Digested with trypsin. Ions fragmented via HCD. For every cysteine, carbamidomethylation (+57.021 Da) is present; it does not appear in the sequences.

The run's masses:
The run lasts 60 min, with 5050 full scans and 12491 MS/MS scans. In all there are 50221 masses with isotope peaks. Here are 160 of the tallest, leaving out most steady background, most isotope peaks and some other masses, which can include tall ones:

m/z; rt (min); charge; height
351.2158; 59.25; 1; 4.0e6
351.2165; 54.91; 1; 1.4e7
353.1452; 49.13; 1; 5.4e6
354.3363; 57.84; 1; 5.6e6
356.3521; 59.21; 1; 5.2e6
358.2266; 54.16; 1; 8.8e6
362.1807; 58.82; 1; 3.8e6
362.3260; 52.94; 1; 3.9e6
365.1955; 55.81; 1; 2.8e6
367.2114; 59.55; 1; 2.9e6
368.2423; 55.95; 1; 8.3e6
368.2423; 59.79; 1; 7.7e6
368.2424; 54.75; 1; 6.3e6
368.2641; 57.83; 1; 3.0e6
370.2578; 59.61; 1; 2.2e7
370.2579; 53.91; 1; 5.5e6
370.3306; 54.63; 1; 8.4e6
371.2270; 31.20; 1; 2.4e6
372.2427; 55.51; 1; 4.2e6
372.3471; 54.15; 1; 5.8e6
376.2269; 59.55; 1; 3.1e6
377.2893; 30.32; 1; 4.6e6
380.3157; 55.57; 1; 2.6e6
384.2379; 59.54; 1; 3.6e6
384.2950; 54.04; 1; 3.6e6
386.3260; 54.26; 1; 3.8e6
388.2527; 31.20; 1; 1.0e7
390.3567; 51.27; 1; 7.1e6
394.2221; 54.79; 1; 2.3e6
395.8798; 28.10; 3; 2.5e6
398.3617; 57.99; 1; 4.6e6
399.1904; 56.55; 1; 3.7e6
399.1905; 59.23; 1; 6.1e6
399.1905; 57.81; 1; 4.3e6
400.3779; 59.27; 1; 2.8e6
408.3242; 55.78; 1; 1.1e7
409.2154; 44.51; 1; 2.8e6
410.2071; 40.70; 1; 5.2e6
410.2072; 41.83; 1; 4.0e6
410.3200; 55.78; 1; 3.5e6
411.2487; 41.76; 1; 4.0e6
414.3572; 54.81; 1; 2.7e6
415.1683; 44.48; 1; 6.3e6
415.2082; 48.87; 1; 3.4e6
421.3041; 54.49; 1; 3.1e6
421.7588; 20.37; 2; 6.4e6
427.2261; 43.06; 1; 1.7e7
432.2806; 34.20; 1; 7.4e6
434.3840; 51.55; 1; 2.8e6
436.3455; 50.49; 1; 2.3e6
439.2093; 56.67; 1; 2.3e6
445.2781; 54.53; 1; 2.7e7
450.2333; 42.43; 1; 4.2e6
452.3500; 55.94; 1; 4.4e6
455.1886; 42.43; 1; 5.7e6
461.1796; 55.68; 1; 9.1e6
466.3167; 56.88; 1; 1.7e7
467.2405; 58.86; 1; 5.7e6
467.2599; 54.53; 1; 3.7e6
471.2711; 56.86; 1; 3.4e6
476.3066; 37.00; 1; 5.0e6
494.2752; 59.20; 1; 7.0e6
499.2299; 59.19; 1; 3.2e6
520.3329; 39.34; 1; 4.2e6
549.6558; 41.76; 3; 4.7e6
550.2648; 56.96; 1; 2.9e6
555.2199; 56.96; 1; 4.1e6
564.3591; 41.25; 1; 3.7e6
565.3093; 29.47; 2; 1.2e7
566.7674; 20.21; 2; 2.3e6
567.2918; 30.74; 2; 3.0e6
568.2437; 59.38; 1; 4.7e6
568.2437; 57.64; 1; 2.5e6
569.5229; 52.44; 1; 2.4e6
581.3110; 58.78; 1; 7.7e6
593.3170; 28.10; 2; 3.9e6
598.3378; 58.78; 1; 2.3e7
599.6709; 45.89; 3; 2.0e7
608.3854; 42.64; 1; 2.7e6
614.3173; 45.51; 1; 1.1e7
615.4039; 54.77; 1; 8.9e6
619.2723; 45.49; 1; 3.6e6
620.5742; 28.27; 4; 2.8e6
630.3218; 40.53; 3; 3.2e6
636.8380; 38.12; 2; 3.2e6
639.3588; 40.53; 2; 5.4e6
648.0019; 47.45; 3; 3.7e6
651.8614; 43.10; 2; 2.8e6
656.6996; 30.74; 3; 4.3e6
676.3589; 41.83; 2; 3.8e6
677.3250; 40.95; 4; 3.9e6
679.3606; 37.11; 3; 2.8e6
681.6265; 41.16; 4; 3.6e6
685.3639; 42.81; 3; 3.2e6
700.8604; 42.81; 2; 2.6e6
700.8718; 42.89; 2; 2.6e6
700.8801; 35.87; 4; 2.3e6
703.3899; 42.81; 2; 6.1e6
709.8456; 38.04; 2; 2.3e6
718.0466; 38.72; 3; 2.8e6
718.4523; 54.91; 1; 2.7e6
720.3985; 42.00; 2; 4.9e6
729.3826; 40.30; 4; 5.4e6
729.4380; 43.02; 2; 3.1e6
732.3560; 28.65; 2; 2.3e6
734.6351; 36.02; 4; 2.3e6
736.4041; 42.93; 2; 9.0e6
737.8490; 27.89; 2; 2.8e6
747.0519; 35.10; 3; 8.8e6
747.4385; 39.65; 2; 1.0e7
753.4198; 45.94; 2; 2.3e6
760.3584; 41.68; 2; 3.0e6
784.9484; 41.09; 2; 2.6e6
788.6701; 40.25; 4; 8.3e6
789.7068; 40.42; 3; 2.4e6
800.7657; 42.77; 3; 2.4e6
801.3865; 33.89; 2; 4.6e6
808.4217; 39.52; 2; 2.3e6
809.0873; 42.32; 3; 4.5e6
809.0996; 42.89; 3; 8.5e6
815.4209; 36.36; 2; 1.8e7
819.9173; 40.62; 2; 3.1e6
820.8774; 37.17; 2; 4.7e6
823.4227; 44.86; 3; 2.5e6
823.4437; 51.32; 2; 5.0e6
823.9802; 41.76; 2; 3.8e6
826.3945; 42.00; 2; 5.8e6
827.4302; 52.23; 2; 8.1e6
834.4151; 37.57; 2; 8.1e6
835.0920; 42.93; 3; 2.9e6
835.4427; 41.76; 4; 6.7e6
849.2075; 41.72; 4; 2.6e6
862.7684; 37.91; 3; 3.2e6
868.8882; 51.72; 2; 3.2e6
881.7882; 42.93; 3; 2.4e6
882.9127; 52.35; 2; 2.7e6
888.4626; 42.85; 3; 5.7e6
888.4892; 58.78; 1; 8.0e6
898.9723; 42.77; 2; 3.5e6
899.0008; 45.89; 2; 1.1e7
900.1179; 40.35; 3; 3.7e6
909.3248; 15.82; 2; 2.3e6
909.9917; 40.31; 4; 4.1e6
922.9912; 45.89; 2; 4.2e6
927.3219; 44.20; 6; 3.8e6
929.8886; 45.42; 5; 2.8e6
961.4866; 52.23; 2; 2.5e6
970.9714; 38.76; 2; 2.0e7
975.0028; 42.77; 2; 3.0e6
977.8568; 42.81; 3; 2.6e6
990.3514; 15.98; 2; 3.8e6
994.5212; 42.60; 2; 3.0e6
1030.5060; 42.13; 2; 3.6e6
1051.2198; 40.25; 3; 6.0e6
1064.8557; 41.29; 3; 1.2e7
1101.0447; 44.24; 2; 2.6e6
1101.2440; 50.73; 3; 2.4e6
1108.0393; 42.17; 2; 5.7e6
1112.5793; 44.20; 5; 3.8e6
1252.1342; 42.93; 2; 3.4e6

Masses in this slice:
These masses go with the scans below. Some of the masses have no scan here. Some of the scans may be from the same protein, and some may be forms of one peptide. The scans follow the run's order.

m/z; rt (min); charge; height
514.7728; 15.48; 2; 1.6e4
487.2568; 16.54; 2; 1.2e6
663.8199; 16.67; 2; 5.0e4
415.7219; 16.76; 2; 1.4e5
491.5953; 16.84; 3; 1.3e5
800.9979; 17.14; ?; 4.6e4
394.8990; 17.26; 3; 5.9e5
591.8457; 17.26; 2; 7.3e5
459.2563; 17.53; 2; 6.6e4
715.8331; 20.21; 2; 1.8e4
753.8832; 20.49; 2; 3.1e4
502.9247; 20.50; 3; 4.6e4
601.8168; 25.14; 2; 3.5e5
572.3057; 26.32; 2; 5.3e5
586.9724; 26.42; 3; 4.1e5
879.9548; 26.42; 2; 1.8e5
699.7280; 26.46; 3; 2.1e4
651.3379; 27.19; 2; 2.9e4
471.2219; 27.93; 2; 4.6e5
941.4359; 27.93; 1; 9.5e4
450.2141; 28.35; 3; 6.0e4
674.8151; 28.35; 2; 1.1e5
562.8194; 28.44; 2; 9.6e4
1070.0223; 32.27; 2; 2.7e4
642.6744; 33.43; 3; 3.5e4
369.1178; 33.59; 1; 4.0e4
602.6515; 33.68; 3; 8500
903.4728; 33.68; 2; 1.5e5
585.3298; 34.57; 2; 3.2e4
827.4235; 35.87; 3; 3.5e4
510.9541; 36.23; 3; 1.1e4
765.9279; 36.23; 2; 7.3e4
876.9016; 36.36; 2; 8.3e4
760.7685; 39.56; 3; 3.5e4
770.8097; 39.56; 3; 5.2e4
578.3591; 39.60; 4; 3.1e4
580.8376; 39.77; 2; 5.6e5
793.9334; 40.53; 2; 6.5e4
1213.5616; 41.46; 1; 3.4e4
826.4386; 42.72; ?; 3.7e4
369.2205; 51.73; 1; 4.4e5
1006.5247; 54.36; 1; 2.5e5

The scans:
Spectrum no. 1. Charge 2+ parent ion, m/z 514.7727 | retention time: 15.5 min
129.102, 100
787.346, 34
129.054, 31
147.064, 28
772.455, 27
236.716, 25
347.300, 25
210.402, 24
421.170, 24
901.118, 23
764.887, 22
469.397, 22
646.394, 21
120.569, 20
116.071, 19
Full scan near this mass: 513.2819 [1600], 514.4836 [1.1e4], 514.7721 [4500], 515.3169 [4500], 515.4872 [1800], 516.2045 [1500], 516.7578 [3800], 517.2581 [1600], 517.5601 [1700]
Putative peptide: KIEEEQRP
Confidence in the match: 75%
Other possibilities: none
Explained peaks: 116.07 y1, 787.35 y6

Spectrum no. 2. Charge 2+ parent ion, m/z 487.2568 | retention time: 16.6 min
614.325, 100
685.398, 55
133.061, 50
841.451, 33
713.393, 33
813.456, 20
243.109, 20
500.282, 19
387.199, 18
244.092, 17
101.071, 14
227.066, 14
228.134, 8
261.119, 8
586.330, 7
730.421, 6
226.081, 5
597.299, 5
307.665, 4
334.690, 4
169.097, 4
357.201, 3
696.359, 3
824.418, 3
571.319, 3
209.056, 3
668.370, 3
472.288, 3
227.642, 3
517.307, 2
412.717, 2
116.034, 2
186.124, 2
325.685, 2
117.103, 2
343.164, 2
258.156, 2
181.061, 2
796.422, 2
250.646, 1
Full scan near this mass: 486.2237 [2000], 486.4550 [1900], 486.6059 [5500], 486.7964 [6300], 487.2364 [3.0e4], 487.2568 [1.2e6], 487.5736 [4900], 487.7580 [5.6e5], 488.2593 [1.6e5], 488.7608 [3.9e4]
Putative peptide: RTELNVQN
Confidence in the match: 99%
Other possibilities: none
Explained peaks: 133.06 y1, 261.12 y2, 258.16 b2, 387.20 b3, 500.28 b4, 250.65 b4^2, 614.33 b5, 307.67 b5^2, 713.39 b6, 357.20 b6^2, 841.45 b7, 116.03 y1-17, 243.11 y2-18, 244.09 y2-17, 343.16 y3-17, 597.30 b5-17, 824.42 b7-17, 412.72 b7-17^2, 472.29 a4, 586.33 a5, 685.40 a6, 813.46 a7, 228.13 int(LN), 101.07 imm Q

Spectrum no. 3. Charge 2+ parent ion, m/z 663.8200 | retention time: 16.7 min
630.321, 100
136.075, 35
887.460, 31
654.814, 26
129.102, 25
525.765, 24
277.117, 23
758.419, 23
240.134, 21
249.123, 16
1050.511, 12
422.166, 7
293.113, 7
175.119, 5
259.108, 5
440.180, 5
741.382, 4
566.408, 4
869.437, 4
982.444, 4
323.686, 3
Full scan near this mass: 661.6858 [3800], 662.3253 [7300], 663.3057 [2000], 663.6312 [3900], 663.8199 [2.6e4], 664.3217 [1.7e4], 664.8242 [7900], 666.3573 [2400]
Putative peptide: EFYEKPTQER
Confidence in the match: 99%
Other possibilities: none
Explained peaks: 175.12 y1, 630.32 y5, 758.42 y6, 887.46 y7, 1050.51 y8, 525.77 y8^2, 277.12 b2, 440.18 b3, 741.38 y6-17, 869.44 y7-18, 259.11 b2-18, 422.17 b3-18, 249.12 a2, 654.81 prec-18^2, 293.11 int(YE), 136.08 imm Y

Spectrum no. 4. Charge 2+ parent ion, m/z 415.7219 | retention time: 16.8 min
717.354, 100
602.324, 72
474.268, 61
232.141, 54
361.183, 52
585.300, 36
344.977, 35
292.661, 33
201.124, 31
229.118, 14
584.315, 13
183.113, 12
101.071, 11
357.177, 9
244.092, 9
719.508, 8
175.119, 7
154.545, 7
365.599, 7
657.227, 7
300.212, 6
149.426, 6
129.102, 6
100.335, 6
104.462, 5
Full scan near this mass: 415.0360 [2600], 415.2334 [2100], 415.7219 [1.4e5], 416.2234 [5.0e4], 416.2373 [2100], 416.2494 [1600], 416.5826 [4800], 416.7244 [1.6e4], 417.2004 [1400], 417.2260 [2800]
Putative peptide: LDQIEGR
Confidence in the match: 99%
Other possibilities: none
Explained peaks: 175.12 y1, 232.14 y2, 361.18 y3, 474.27 y4, 602.32 y5, 717.35 y6, 229.12 b2, 357.18 b3, 584.32 y5-18, 585.30 y5-17, 292.66 y5-18^2, 201.12 a2, 244.09 int(DQ), 101.07 imm Q

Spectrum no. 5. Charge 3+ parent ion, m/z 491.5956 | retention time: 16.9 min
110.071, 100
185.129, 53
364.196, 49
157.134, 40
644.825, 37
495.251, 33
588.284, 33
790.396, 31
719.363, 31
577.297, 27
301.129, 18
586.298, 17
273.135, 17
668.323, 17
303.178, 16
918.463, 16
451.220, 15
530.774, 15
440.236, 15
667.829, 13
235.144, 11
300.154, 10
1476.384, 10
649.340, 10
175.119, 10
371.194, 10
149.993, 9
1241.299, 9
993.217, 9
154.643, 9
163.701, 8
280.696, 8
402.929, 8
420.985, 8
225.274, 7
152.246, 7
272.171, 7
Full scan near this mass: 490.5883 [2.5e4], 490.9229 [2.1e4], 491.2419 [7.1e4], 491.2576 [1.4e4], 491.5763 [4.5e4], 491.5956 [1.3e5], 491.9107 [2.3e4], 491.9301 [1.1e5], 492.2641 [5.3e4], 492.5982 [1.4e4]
Putative peptide: IALDAAQAAAHHQR
Confidence in the match: 99%
Other possibilities: none
Explained peaks: 175.12 y1, 303.18 y2, 440.24 y3, 577.30 y4, 719.36 y6, 790.40 y7, 918.46 y8, 495.25 y9^2, 530.77 y10^2, 588.28 y11^2, 644.83 y12^2, 185.13 b2, 451.22 y8-17^2, 157.13 a2, 300.15 int(ALD), 371.19 int(ALDA), 110.07 imm H

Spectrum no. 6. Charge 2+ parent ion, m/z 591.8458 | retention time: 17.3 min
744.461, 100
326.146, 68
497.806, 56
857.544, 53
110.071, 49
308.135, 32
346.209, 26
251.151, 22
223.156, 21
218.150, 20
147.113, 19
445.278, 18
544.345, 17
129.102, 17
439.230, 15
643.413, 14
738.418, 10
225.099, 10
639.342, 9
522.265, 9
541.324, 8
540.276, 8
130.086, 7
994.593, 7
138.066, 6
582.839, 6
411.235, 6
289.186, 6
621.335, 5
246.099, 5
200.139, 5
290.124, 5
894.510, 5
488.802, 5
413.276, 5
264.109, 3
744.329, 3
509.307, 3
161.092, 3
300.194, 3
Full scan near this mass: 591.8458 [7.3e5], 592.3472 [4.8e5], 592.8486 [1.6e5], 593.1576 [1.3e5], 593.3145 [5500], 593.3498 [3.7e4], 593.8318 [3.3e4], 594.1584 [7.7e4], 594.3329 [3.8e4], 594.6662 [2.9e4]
Putative peptide: TSHITVVVGAAK
Confidence in the match: 99%
Other possibilities: none
Explained peaks: 147.11 y1, 218.15 y2, 289.19 y3, 346.21 y4, 445.28 y5, 544.35 y6, 643.41 y7, 744.46 y8, 857.54 y9, 497.81 y10^2, 541.32 y11^2, 326.15 b3, 439.23 b4, 540.28 b5, 639.34 b6, 738.42 b7, 894.51 b9, 129.10 y1-18, 130.09 y1-17, 200.14 y2-18, 488.80 y10-18^2, 308.14 b3-18, 522.27 b5-18, 621.34 b6-18, 161.09 a2, 411.24 a4, 582.84 prec-18^2, 223.16 int(HI-28), 225.10 int(SH), 251.15 int(HI), 300.19 int(TVV), 413.28 int(ITVV), 110.07 imm H

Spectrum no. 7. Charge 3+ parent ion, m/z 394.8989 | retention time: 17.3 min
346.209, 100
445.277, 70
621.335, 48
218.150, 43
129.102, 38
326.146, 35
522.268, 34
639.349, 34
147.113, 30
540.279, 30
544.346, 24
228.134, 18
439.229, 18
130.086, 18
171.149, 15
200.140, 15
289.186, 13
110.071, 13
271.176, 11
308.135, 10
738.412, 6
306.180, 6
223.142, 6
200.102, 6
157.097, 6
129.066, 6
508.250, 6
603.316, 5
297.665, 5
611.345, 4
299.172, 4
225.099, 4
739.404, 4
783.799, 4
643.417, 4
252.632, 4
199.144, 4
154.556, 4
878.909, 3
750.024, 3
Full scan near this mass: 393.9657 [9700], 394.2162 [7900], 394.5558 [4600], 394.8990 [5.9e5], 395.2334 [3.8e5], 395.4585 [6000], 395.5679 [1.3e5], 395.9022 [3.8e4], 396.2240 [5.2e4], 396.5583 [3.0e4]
Same neutral mass as scan 6, at another charge and at about the same time. Recurring here: that scan's b7, y1, y2, y3, y4, y5, y6 and y7.
Putative peptide: TSHITVVVGAAK
Confidence in the match: 99%
Other possibilities: none
Explained peaks: 147.11 y1, 218.15 y2, 289.19 y3, 346.21 y4, 445.28 y5, 223.14 y5^2, 544.35 y6, 643.42 y7, 326.15 b3, 439.23 b4, 540.28 b5, 639.35 b6, 738.41 b7, 129.10 y1-18, 130.09 y1-17, 200.14 y2-18, 271.18 y3-18, 308.14 b3-18, 522.27 b5-18, 621.34 b6-18, 129.07 int(GA), 157.10 int(VG), 171.15 int(VV-28), 199.14 int(VV), 200.10 int(GAA), 225.10 int(SH), 228.13 int(VGA), 299.17 int(VGAA), 110.07 imm H

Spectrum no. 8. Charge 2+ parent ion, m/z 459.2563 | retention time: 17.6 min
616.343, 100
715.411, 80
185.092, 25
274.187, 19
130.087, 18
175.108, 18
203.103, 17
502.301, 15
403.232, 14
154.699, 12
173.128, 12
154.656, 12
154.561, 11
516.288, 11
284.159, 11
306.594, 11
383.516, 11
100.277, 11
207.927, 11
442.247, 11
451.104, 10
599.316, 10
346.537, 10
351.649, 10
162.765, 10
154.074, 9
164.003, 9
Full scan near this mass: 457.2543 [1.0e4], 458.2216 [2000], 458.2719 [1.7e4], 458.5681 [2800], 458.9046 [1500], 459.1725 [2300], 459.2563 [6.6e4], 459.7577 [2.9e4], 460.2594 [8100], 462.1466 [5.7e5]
Putative peptide: TTVNVEVR
Confidence in the match: 99%
Other possibilities: none
Explained peaks: 274.19 y2, 403.23 y3, 502.30 y4, 616.34 y5, 715.41 y6, 203.10 b2, 599.32 y5-17, 185.09 b2-18, 284.16 b3-18, 175.11 a2

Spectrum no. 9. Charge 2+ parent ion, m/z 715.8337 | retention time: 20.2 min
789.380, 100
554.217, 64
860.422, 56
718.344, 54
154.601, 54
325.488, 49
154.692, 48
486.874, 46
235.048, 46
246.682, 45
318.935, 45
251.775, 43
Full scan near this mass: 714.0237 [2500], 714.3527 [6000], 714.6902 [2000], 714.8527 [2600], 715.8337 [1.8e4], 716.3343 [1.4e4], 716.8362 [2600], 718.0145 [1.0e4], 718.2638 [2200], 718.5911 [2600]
Putative peptide: QDAQQAADSAGAAAR
Confidence in the match: 60%
Other possibilities: none
Explained peaks: 718.34 y8, 789.38 y9, 860.42 y10, 554.22 b5-17

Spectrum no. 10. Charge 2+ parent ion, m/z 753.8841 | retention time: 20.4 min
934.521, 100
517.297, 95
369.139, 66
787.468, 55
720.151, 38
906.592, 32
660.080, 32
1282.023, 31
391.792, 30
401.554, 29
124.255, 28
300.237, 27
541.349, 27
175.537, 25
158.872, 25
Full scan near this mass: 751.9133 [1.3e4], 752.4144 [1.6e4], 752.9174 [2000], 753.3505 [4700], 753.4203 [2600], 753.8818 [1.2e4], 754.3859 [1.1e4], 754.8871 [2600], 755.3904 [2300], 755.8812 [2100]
Putative peptide: EEQWFAAKPATTK
Confidence in the match: 90%
Other possibilities: none
Explained peaks: 517.30 y5, 787.47 y8, 934.52 y9, 369.14 b3-18

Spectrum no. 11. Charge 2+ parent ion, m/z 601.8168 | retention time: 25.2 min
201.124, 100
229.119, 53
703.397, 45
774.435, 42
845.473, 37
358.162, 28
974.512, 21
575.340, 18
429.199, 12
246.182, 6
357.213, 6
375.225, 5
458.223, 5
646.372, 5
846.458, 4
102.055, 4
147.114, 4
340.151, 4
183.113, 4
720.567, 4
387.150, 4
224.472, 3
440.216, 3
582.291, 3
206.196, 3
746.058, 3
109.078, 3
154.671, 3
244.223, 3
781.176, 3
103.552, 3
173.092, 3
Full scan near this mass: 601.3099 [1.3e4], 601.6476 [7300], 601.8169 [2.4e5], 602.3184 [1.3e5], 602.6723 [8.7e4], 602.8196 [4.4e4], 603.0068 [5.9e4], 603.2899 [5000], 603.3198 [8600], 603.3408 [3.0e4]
Putative peptide: DLEAAGATVEVK
Confidence in the match: 99%
Other possibilities: none
Explained peaks: 147.11 y1, 246.18 y2, 375.23 y3, 575.34 y5, 646.37 y6, 703.40 y7, 774.44 y8, 845.47 y9, 974.51 y10, 229.12 b2, 358.16 b3, 429.20 b4, 357.21 y3-18, 340.15 b3-18, 201.12 a2, 173.09 int(AT), 102.06 imm E

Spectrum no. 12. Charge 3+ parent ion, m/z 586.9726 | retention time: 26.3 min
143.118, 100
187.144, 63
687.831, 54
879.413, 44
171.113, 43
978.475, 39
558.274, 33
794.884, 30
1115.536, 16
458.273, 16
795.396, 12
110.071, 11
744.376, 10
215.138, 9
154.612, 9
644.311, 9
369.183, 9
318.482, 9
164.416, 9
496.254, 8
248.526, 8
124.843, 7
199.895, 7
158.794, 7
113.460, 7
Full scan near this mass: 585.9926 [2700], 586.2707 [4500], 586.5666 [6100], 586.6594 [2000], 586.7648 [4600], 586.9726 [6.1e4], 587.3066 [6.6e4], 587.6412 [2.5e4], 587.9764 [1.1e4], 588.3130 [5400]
Putative peptide: GITISTAHVEYESPVR
Confidence in the match: 99%
Other possibilities: none
Explained peaks: 458.27 y4, 879.41 y7, 978.48 y8, 1115.54 y9, 558.27 y9^2, 644.31 y11^2, 687.83 y12^2, 744.38 y13^2, 794.88 y14^2, 171.11 b2, 496.25 b10-18^2, 143.12 a2, 187.14 int(IT-28), 215.14 int(IT), 110.07 imm H

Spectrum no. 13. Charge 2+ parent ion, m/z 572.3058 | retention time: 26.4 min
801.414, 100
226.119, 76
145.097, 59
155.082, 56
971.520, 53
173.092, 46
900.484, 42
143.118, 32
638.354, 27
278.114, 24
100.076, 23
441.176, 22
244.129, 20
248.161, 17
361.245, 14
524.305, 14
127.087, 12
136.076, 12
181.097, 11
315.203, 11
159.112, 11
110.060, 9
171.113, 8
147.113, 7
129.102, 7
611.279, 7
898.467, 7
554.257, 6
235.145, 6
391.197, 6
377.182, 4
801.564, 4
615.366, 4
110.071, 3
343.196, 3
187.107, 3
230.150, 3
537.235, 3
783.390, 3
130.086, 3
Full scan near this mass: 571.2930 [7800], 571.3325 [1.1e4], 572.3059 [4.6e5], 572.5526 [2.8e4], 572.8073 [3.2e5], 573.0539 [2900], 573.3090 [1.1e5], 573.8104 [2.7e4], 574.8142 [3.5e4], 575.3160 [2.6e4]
Putative peptide: ATAVYNYLTK
Confidence in the match: 99%
Other possibilities: none
Explained peaks: 147.11 y1, 248.16 y2, 361.25 y3, 524.31 y4, 638.35 y5, 801.41 y6, 900.48 y7, 971.52 y8, 173.09 b2, 244.13 b3, 343.20 b4, 129.10 y1-18, 130.09 y1-17, 230.15 y2-18, 155.08 b2-18, 226.12 b3-18, 145.10 a2, 315.20 a4, 143.12 int(AV-28), 171.11 int(AV), 278.11 int(YN), 377.18 int(VYN), 391.20 int(NYL), 441.18 int(YNY), 554.26 int(YNYL), 136.08 imm Y

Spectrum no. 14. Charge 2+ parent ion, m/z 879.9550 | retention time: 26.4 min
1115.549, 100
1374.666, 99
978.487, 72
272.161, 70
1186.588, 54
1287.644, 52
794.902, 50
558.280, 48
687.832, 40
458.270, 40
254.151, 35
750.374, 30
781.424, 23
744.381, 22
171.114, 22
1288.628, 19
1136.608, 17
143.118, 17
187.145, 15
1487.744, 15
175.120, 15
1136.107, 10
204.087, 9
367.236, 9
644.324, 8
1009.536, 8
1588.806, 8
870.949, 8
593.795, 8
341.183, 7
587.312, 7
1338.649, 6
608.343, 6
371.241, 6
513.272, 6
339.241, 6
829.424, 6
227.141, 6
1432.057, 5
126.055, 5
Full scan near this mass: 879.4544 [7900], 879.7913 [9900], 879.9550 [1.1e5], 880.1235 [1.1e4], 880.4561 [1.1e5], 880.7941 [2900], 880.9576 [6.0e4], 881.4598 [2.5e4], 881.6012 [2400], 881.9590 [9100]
Same neutral mass as scan 12, in a different charge state and at about the same time. Recurring here: that scan's y4, y8, y9, y9^2, y11^2, y12^2, y13^2 and y14^2.
Putative peptide: GITISTAHVEYESPVR
Confidence in the match: 99%
Other possibilities: none
Explained peaks: 175.12 y1, 371.24 y3, 458.27 y4, 587.31 y5, 750.37 y6, 978.49 y8, 1115.55 y9, 558.28 y9^2, 1186.59 y10, 593.80 y10^2, 1287.64 y11, 644.32 y11^2, 1374.67 y12, 687.83 y12^2, 1487.74 y13, 744.38 y13^2, 1588.81 y14, 794.90 y14^2, 171.11 b2, 272.16 b3, 781.42 b8, 1009.54 b10, 254.15 b3-18, 367.24 b4-18, 143.12 a2, 870.95 prec-18^2

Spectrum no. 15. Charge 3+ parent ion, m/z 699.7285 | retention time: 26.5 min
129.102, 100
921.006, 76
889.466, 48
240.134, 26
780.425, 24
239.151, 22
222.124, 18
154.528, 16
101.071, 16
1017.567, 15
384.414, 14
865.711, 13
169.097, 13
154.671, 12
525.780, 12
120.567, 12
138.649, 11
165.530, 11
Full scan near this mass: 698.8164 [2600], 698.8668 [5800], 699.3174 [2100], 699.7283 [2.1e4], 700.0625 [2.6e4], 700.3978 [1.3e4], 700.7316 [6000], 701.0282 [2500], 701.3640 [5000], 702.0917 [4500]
Putative peptide: KQPAITAEQLKPAVEAFQK
Confidence in the match: 60%
Other possibilities: none
Explained peaks: 889.47 y8, 1017.57 y9, 780.43 y14^2, 921.01 y17^2, 129.10 y1-18, 239.15 b2-18, 240.13 b2-17, 169.10 b3-17^2, 101.07 imm Q

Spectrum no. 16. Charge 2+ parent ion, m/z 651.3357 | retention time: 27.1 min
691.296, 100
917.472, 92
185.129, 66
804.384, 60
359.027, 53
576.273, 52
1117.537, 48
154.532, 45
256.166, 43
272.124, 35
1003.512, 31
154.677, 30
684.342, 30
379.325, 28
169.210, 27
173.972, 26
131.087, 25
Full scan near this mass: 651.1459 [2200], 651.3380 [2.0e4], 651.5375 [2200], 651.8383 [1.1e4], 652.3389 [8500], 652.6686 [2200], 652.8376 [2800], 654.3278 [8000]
Putative peptide: LAAELIDASENR
Confidence in the match: 99%
Other possibilities: none
Explained peaks: 576.27 y5, 691.30 y6, 804.38 y7, 917.47 y8, 1117.54 y10, 185.13 b2, 256.17 b3, 272.12 int(AAE)

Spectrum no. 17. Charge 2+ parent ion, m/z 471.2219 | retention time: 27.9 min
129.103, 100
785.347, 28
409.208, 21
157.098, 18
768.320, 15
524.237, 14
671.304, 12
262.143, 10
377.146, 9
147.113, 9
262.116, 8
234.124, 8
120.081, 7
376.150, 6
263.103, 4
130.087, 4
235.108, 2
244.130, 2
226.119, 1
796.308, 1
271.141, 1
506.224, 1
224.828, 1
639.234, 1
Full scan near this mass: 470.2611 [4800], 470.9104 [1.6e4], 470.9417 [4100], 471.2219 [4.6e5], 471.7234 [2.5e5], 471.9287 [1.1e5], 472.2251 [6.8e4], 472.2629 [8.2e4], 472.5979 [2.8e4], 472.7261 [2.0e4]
Putative peptide: GVNFDFDK
Confidence in the match: 99%
Other possibilities: none
Explained peaks: 147.11 y1, 262.14 y2, 409.21 y3, 524.24 y4, 671.30 y5, 785.35 y6, 157.10 b2, 271.14 b3, 130.09 y1-17, 244.13 y2-18, 506.22 y4-18, 768.32 y6-17, 129.10 a2, 235.11 int(FD-28), 263.10 int(FD), 377.15 int(NFD), 120.08 imm F

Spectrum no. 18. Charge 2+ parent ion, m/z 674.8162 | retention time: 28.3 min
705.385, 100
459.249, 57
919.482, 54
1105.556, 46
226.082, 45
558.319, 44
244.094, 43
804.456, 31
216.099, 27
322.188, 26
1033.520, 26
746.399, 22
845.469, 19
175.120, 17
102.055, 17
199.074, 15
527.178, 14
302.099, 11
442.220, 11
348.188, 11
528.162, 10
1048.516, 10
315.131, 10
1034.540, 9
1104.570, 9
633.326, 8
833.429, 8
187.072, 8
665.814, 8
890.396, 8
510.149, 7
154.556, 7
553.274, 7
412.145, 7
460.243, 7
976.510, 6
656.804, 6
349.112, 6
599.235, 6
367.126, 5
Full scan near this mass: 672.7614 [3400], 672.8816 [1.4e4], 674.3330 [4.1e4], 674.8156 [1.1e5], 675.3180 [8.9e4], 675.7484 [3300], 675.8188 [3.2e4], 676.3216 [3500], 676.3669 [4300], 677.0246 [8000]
Putative peptide: ENGEDVFVHFR
Confidence in the match: 99%
Other possibilities: none
Explained peaks: 175.12 y1, 322.19 y2, 459.25 y3, 558.32 y4, 705.39 y5, 804.46 y6, 919.48 y7, 460.24 y7^2, 1048.52 y8, 1105.56 y9, 553.27 y9^2, 244.09 b2, 890.40 b8, 442.22 y3-17, 226.08 b2-18, 412.15 b4-18, 527.18 b5-18, 528.16 b5-17, 102.06 a1, 216.10 a2, 665.81 prec-18^2, 187.07 int(GE), 302.10 int(GED)

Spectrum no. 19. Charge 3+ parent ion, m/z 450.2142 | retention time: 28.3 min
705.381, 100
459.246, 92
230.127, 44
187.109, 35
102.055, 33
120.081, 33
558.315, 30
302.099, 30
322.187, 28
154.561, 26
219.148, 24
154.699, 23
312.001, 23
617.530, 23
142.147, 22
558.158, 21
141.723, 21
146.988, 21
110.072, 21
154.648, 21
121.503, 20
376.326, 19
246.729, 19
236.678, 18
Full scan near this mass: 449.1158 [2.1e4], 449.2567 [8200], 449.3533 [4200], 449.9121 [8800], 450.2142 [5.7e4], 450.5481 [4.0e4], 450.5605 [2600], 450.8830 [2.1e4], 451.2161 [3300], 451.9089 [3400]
Same neutral mass as scan 18, in a different charge state and at about the same time. Shared peaks include scan 18's y2, y3, y4 and y5.
Putative peptide: ENGEDVFVHFR
Confidence in the match: 90%
Other possibilities: none
Explained peaks: 322.19 y2, 459.25 y3, 230.13 y3^2, 558.32 y4, 705.38 y5, 102.06 a1, 302.10 int(GED), 110.07 imm H, 120.08 imm F

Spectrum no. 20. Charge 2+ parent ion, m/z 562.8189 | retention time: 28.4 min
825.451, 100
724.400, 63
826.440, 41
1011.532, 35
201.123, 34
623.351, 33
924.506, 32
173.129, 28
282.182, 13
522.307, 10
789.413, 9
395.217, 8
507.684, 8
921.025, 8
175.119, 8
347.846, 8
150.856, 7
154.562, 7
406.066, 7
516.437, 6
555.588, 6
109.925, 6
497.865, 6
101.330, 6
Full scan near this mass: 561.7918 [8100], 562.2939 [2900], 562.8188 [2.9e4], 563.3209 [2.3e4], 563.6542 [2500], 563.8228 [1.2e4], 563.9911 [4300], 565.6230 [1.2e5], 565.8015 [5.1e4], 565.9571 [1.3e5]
Putative peptide: LSVTTTFVTR
Confidence in the match: 99%
Other possibilities: none
Explained peaks: 175.12 y1, 522.31 y4, 623.35 y5, 724.40 y6, 825.45 y7, 924.51 y8, 1011.53 y9, 201.12 b2, 282.18 b3-18, 173.13 a2

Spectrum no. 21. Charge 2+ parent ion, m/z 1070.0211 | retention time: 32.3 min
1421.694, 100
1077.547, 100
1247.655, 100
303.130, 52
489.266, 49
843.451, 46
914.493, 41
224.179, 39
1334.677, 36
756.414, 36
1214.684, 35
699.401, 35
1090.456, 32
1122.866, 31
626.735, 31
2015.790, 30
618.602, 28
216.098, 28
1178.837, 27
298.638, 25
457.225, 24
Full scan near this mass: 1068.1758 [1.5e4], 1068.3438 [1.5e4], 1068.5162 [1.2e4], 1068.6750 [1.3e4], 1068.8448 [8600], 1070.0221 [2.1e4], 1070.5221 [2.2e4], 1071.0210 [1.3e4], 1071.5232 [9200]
Putative peptide: SQSWTQSSGIYASGPIVQDK
Confidence in the match: 99%
Other possibilities: none
Explained peaks: 489.27 y4, 699.40 y6, 756.41 y7, 843.45 y8, 914.49 y9, 1077.55 y10, 1247.66 y12, 1334.68 y13, 1421.69 y14, 216.10 b2, 303.13 b3

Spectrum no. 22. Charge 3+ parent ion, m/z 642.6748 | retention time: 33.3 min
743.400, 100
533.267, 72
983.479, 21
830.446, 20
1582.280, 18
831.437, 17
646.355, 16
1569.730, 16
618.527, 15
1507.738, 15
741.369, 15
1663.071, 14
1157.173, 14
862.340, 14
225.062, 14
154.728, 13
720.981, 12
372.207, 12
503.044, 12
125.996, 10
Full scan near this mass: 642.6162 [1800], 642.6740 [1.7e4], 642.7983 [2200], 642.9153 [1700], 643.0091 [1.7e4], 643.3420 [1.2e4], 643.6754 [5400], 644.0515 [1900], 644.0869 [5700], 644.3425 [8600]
Putative peptide: GQYGHVVIELSPLTAADR
Confidence in the match: 45%
Other possibilities: GQYGHVVIELSPITAADR (confidence 45%)
These differ only by I and L, which have the same mass.
Explained peaks, assuming the first: 533.27 y5, 646.36 y6, 743.40 y7, 372.21 y7^2, 830.45 y8, 741.37 b7, 983.48 b9

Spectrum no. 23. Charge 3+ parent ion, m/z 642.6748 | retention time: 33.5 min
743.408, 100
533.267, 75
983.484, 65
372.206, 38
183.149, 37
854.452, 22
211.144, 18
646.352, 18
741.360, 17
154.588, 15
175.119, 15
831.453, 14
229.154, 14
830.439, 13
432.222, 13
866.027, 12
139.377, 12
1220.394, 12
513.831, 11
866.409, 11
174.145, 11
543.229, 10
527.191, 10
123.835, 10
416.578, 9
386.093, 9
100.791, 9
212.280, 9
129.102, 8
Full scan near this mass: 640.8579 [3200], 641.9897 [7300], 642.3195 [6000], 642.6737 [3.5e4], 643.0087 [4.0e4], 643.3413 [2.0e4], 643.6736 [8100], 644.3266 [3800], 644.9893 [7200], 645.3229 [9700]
Putative peptide: GQYGHVVIELSPLTAADR
Confidence in the match: 50%
Other possibilities: GQYGHVVIELSPITAADR (confidence 50%)
These differ only by I and L, which have the same mass.
Explained peaks, assuming the first: 175.12 y1, 432.22 y4, 533.27 y5, 646.35 y6, 743.41 y7, 372.21 y7^2, 830.44 y8, 543.23 b5, 741.36 b7, 854.45 b8, 983.48 b9, 183.15 int(PL-28), 211.14 int(PL)

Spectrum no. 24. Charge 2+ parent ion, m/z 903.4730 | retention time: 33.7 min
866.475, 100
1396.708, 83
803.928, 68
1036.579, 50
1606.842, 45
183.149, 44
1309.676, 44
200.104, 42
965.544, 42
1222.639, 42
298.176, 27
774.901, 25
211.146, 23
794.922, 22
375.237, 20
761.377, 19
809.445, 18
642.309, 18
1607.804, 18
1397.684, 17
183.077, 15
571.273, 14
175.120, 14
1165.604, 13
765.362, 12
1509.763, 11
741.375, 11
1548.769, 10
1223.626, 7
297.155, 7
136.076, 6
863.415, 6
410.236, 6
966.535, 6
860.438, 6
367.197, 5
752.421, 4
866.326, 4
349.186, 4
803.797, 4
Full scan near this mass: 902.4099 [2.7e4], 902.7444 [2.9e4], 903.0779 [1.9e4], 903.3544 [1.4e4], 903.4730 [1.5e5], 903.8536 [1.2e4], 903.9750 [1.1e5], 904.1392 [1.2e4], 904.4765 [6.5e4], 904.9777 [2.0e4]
Putative peptide: AQPLSSGEAVGGTYISLR
Confidence in the match: 99%
Other possibilities: none
Explained peaks: 175.12 y1, 375.24 y3, 752.42 y6, 809.45 y7, 866.48 y8, 965.54 y9, 1036.58 y10, 1165.60 y11, 1222.64 y12, 1309.68 y13, 1396.71 y14, 1606.84 y16, 803.93 y16^2, 200.10 b2, 297.16 b3, 410.24 b4, 794.92 y16-18^2, 183.08 b2-17, 183.15 int(PL-28), 211.15 int(PL), 298.18 int(PLS), 571.27 int(PLSSGE), 136.08 imm Y

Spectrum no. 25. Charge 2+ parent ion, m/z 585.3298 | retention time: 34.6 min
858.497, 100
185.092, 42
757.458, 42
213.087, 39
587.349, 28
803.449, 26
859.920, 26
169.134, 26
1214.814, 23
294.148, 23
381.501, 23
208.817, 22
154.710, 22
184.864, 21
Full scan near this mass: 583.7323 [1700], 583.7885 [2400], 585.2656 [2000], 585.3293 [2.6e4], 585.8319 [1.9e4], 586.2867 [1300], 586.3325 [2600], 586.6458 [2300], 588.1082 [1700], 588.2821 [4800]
Putative peptide: DPVTGIVNNLK
Confidence in the match: 90%
Other possibilities: none
Explained peaks: 587.35 y5, 757.46 y7, 858.50 y8, 213.09 b2, 294.15 b3-18, 185.09 a2

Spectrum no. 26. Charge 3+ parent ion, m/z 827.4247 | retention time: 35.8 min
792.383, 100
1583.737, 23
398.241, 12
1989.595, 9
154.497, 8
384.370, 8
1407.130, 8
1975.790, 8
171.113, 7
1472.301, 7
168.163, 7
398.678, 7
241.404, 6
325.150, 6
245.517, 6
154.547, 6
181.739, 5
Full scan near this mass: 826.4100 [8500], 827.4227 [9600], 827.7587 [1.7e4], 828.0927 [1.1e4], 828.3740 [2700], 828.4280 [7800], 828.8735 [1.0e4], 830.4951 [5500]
Putative peptide: AVINIGESIPSGTCIESNAHALAR
Confidence in the match: 60%
Other possibilities: none
Explained peaks: 1583.74 y15, 792.38 y15^2, 171.11 b2, 398.24 b4

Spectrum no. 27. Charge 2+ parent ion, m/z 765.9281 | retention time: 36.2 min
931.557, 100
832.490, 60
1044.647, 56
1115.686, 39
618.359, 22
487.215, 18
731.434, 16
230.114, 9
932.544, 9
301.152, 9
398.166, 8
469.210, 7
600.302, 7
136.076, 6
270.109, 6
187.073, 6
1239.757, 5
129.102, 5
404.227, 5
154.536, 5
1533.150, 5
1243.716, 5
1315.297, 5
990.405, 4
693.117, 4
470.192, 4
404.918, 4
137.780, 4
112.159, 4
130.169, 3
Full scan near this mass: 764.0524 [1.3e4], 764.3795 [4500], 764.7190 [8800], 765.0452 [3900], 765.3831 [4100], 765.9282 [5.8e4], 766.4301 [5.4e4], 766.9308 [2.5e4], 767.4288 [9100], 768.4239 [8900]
Putative peptide: GETQAIVTITLGTAR
Confidence in the match: 99%
Other possibilities: none
Explained peaks: 404.23 y4, 618.36 y6, 731.43 y7, 832.49 y8, 931.56 y9, 1044.65 y10, 1115.69 y11, 187.07 b2, 487.22 b5, 600.30 b6, 270.11 b3-18, 398.17 b4-18, 469.21 b5-18, 470.19 b5-17, 230.11 int(TQ), 301.15 int(TQA)

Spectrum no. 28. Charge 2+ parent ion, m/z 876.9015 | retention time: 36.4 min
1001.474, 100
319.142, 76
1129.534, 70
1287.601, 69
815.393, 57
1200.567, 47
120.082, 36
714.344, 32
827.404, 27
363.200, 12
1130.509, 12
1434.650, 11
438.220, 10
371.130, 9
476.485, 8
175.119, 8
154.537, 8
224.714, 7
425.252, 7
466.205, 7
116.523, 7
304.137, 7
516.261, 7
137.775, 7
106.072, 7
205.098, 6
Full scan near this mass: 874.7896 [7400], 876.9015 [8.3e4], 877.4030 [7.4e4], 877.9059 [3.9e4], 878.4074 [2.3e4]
Putative peptide: FGNFSAQWTSTYTSR
Confidence in the match: 99%
Other possibilities: none
Explained peaks: 175.12 y1, 363.20 y3, 714.34 y6, 815.39 y7, 1001.47 y8, 1129.53 y9, 1200.57 y10, 1287.60 y11, 205.10 b2, 319.14 b3, 466.21 b4, 120.08 imm F

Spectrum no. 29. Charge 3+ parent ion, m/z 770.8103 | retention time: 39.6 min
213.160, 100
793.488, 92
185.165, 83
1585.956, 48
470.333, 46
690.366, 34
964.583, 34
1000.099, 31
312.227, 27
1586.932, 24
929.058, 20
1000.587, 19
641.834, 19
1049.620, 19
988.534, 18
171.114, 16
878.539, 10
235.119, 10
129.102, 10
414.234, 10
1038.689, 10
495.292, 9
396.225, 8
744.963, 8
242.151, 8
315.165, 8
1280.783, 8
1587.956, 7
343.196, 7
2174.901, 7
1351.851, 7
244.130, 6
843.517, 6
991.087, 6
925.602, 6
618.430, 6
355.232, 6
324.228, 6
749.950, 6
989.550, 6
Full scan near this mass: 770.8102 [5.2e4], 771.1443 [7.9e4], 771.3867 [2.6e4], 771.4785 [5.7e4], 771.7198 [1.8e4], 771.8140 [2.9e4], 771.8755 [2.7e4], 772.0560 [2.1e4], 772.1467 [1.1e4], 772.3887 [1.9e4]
Putative peptide: LVVAATAVPHAEILEVVKPILK
Confidence in the match: 99%
Other possibilities: none
Explained peaks: 470.33 y4, 925.60 y8, 1038.69 y9, 1351.85 y12, 744.96 y13^2, 1585.96 y14, 793.49 y14^2, 878.54 y16^2, 929.06 y17^2, 964.58 y18^2, 1000.10 y19^2, 1049.62 y20^2, 213.16 b2, 312.23 b3, 129.10 y1-18, 991.09 y19-18^2, 185.17 a2, 171.11 int(VA), 235.12 int(PH), 242.15 int(VAA), 244.13 int(AAT), 315.17 int(AATA), 324.23 int(PIL), 343.20 int(VAAT)

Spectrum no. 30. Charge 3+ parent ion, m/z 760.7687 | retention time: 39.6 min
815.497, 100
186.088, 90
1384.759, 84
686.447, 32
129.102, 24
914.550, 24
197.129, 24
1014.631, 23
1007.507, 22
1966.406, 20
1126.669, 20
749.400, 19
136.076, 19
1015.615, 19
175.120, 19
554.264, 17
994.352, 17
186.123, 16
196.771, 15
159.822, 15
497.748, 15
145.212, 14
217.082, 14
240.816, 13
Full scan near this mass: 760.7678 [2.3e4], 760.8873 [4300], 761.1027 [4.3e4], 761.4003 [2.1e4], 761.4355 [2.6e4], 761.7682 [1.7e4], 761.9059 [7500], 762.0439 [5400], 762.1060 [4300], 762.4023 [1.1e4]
Putative peptide: ANVDAALKLPGTNTVETVLVVR
Confidence in the match: 90%
Other possibilities: none
Explained peaks: 175.12 y1, 686.45 y6, 815.50 y7, 914.55 y8, 1015.62 y9, 1384.76 y13, 186.09 b2

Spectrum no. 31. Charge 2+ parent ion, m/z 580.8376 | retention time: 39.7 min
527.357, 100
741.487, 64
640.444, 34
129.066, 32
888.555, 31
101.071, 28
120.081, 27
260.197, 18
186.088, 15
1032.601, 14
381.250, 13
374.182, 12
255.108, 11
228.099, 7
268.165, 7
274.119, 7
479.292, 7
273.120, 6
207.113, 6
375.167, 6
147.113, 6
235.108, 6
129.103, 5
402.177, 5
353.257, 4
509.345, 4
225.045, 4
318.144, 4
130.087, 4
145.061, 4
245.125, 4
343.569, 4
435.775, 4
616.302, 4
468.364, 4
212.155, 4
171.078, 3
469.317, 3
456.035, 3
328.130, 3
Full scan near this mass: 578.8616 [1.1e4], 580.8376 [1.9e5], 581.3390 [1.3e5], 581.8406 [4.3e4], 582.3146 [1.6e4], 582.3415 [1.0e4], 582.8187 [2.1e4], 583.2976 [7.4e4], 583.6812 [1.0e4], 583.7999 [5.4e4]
Putative peptide: GAGSFTLPGLLK
Confidence in the match: 99%
Other possibilities: none
Explained peaks: 147.11 y1, 260.20 y2, 527.36 y5, 640.44 y6, 741.49 y7, 888.56 y8, 1032.60 y10, 129.07 b2, 186.09 b3, 273.12 b4, 129.10 y1-18, 130.09 y1-17, 435.78 y8-18^2, 479.29 y9-18^2, 255.11 b4-18, 402.18 b5-18, 616.30 b7-18, 101.07 a2, 245.13 a4, 145.06 int(GS), 207.11 int(SF-28), 235.11 int(SF), 268.17 int(LPG), 381.25 int(LPGL), 120.08 imm F

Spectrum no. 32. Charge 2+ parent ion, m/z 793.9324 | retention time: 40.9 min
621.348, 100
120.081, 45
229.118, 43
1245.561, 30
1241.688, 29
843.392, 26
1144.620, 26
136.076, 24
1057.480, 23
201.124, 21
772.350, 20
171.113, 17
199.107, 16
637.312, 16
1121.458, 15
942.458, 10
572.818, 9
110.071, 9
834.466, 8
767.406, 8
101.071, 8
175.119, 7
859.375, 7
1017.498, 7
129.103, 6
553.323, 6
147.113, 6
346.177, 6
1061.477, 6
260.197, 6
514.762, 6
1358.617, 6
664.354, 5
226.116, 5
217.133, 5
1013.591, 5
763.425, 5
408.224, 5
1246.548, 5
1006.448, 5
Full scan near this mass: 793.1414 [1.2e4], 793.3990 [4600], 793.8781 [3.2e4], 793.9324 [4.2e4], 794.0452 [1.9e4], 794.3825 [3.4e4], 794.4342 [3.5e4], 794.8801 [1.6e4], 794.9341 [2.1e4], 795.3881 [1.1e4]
Putative peptide: TPFPPNVAVQFEIK
Confidence in the match: 99%
Other possibilities: none
Explained peaks: 147.11 y1, 260.20 y2, 664.35 y5, 763.43 y6, 834.47 y7, 1144.62 y10, 572.82 y10^2, 1241.69 y11, 621.35 y11^2, 199.11 b2, 346.18 b3, 129.10 y1-18, 171.11 a2, 408.22 int(PPNV), 101.07 imm Q, 120.08 imm F

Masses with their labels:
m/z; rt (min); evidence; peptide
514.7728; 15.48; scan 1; KIEEEQRP (uncertain)
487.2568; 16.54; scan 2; RTELNVQN
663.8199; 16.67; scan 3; EFYEKPTQER
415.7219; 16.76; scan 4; LDQIEGR
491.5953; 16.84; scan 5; IALDAAQAAAHHQR
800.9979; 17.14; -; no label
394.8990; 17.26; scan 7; TSHITVVVGAAK
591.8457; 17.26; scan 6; TSHITVVVGAAK
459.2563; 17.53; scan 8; TTVNVEVR
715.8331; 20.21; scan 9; QDAQQAADSAGAAAR (uncertain)
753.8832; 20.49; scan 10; EEQWFAAKPATTK
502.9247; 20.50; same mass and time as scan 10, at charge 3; EEQWFAAKPATTK
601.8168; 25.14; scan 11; DLEAAGATVEVK
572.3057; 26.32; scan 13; ATAVYNYLTK
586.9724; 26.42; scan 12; GITISTAHVEYESPVR
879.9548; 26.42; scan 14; GITISTAHVEYESPVR
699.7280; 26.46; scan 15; KQPAITAEQLKPAVEAFQK (uncertain)
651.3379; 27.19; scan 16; LAAELIDASENR
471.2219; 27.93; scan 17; GVNFDFDK
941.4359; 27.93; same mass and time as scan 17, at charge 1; GVNFDFDK
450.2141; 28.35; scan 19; ENGEDVFVHFR
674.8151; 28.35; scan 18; ENGEDVFVHFR
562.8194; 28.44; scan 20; LSVTTTFVTR
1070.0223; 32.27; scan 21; SQSWTQSSGIYASGPIVQDK
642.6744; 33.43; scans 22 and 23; GQYGHVVIELSPLTAADR (I or L uncertain)
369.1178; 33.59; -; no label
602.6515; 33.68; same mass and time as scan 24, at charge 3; AQPLSSGEAVGGTYISLR
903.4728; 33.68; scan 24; AQPLSSGEAVGGTYISLR
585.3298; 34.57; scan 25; DPVTGIVNNLK
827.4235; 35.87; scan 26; AVINIGESIPSGTCIESNAHALAR (uncertain)
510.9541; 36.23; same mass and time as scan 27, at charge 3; GETQAIVTITLGTAR
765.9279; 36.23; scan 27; GETQAIVTITLGTAR
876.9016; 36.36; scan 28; FGNFSAQWTSTYTSR
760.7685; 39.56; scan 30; ANVDAALKLPGTNTVETVLVVR
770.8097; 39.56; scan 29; LVVAATAVPHAEILEVVKPILK
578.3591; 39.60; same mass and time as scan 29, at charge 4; LVVAATAVPHAEILEVVKPILK
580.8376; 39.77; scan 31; GAGSFTLPGLLK
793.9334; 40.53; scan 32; TPFPPNVAVQFEIK
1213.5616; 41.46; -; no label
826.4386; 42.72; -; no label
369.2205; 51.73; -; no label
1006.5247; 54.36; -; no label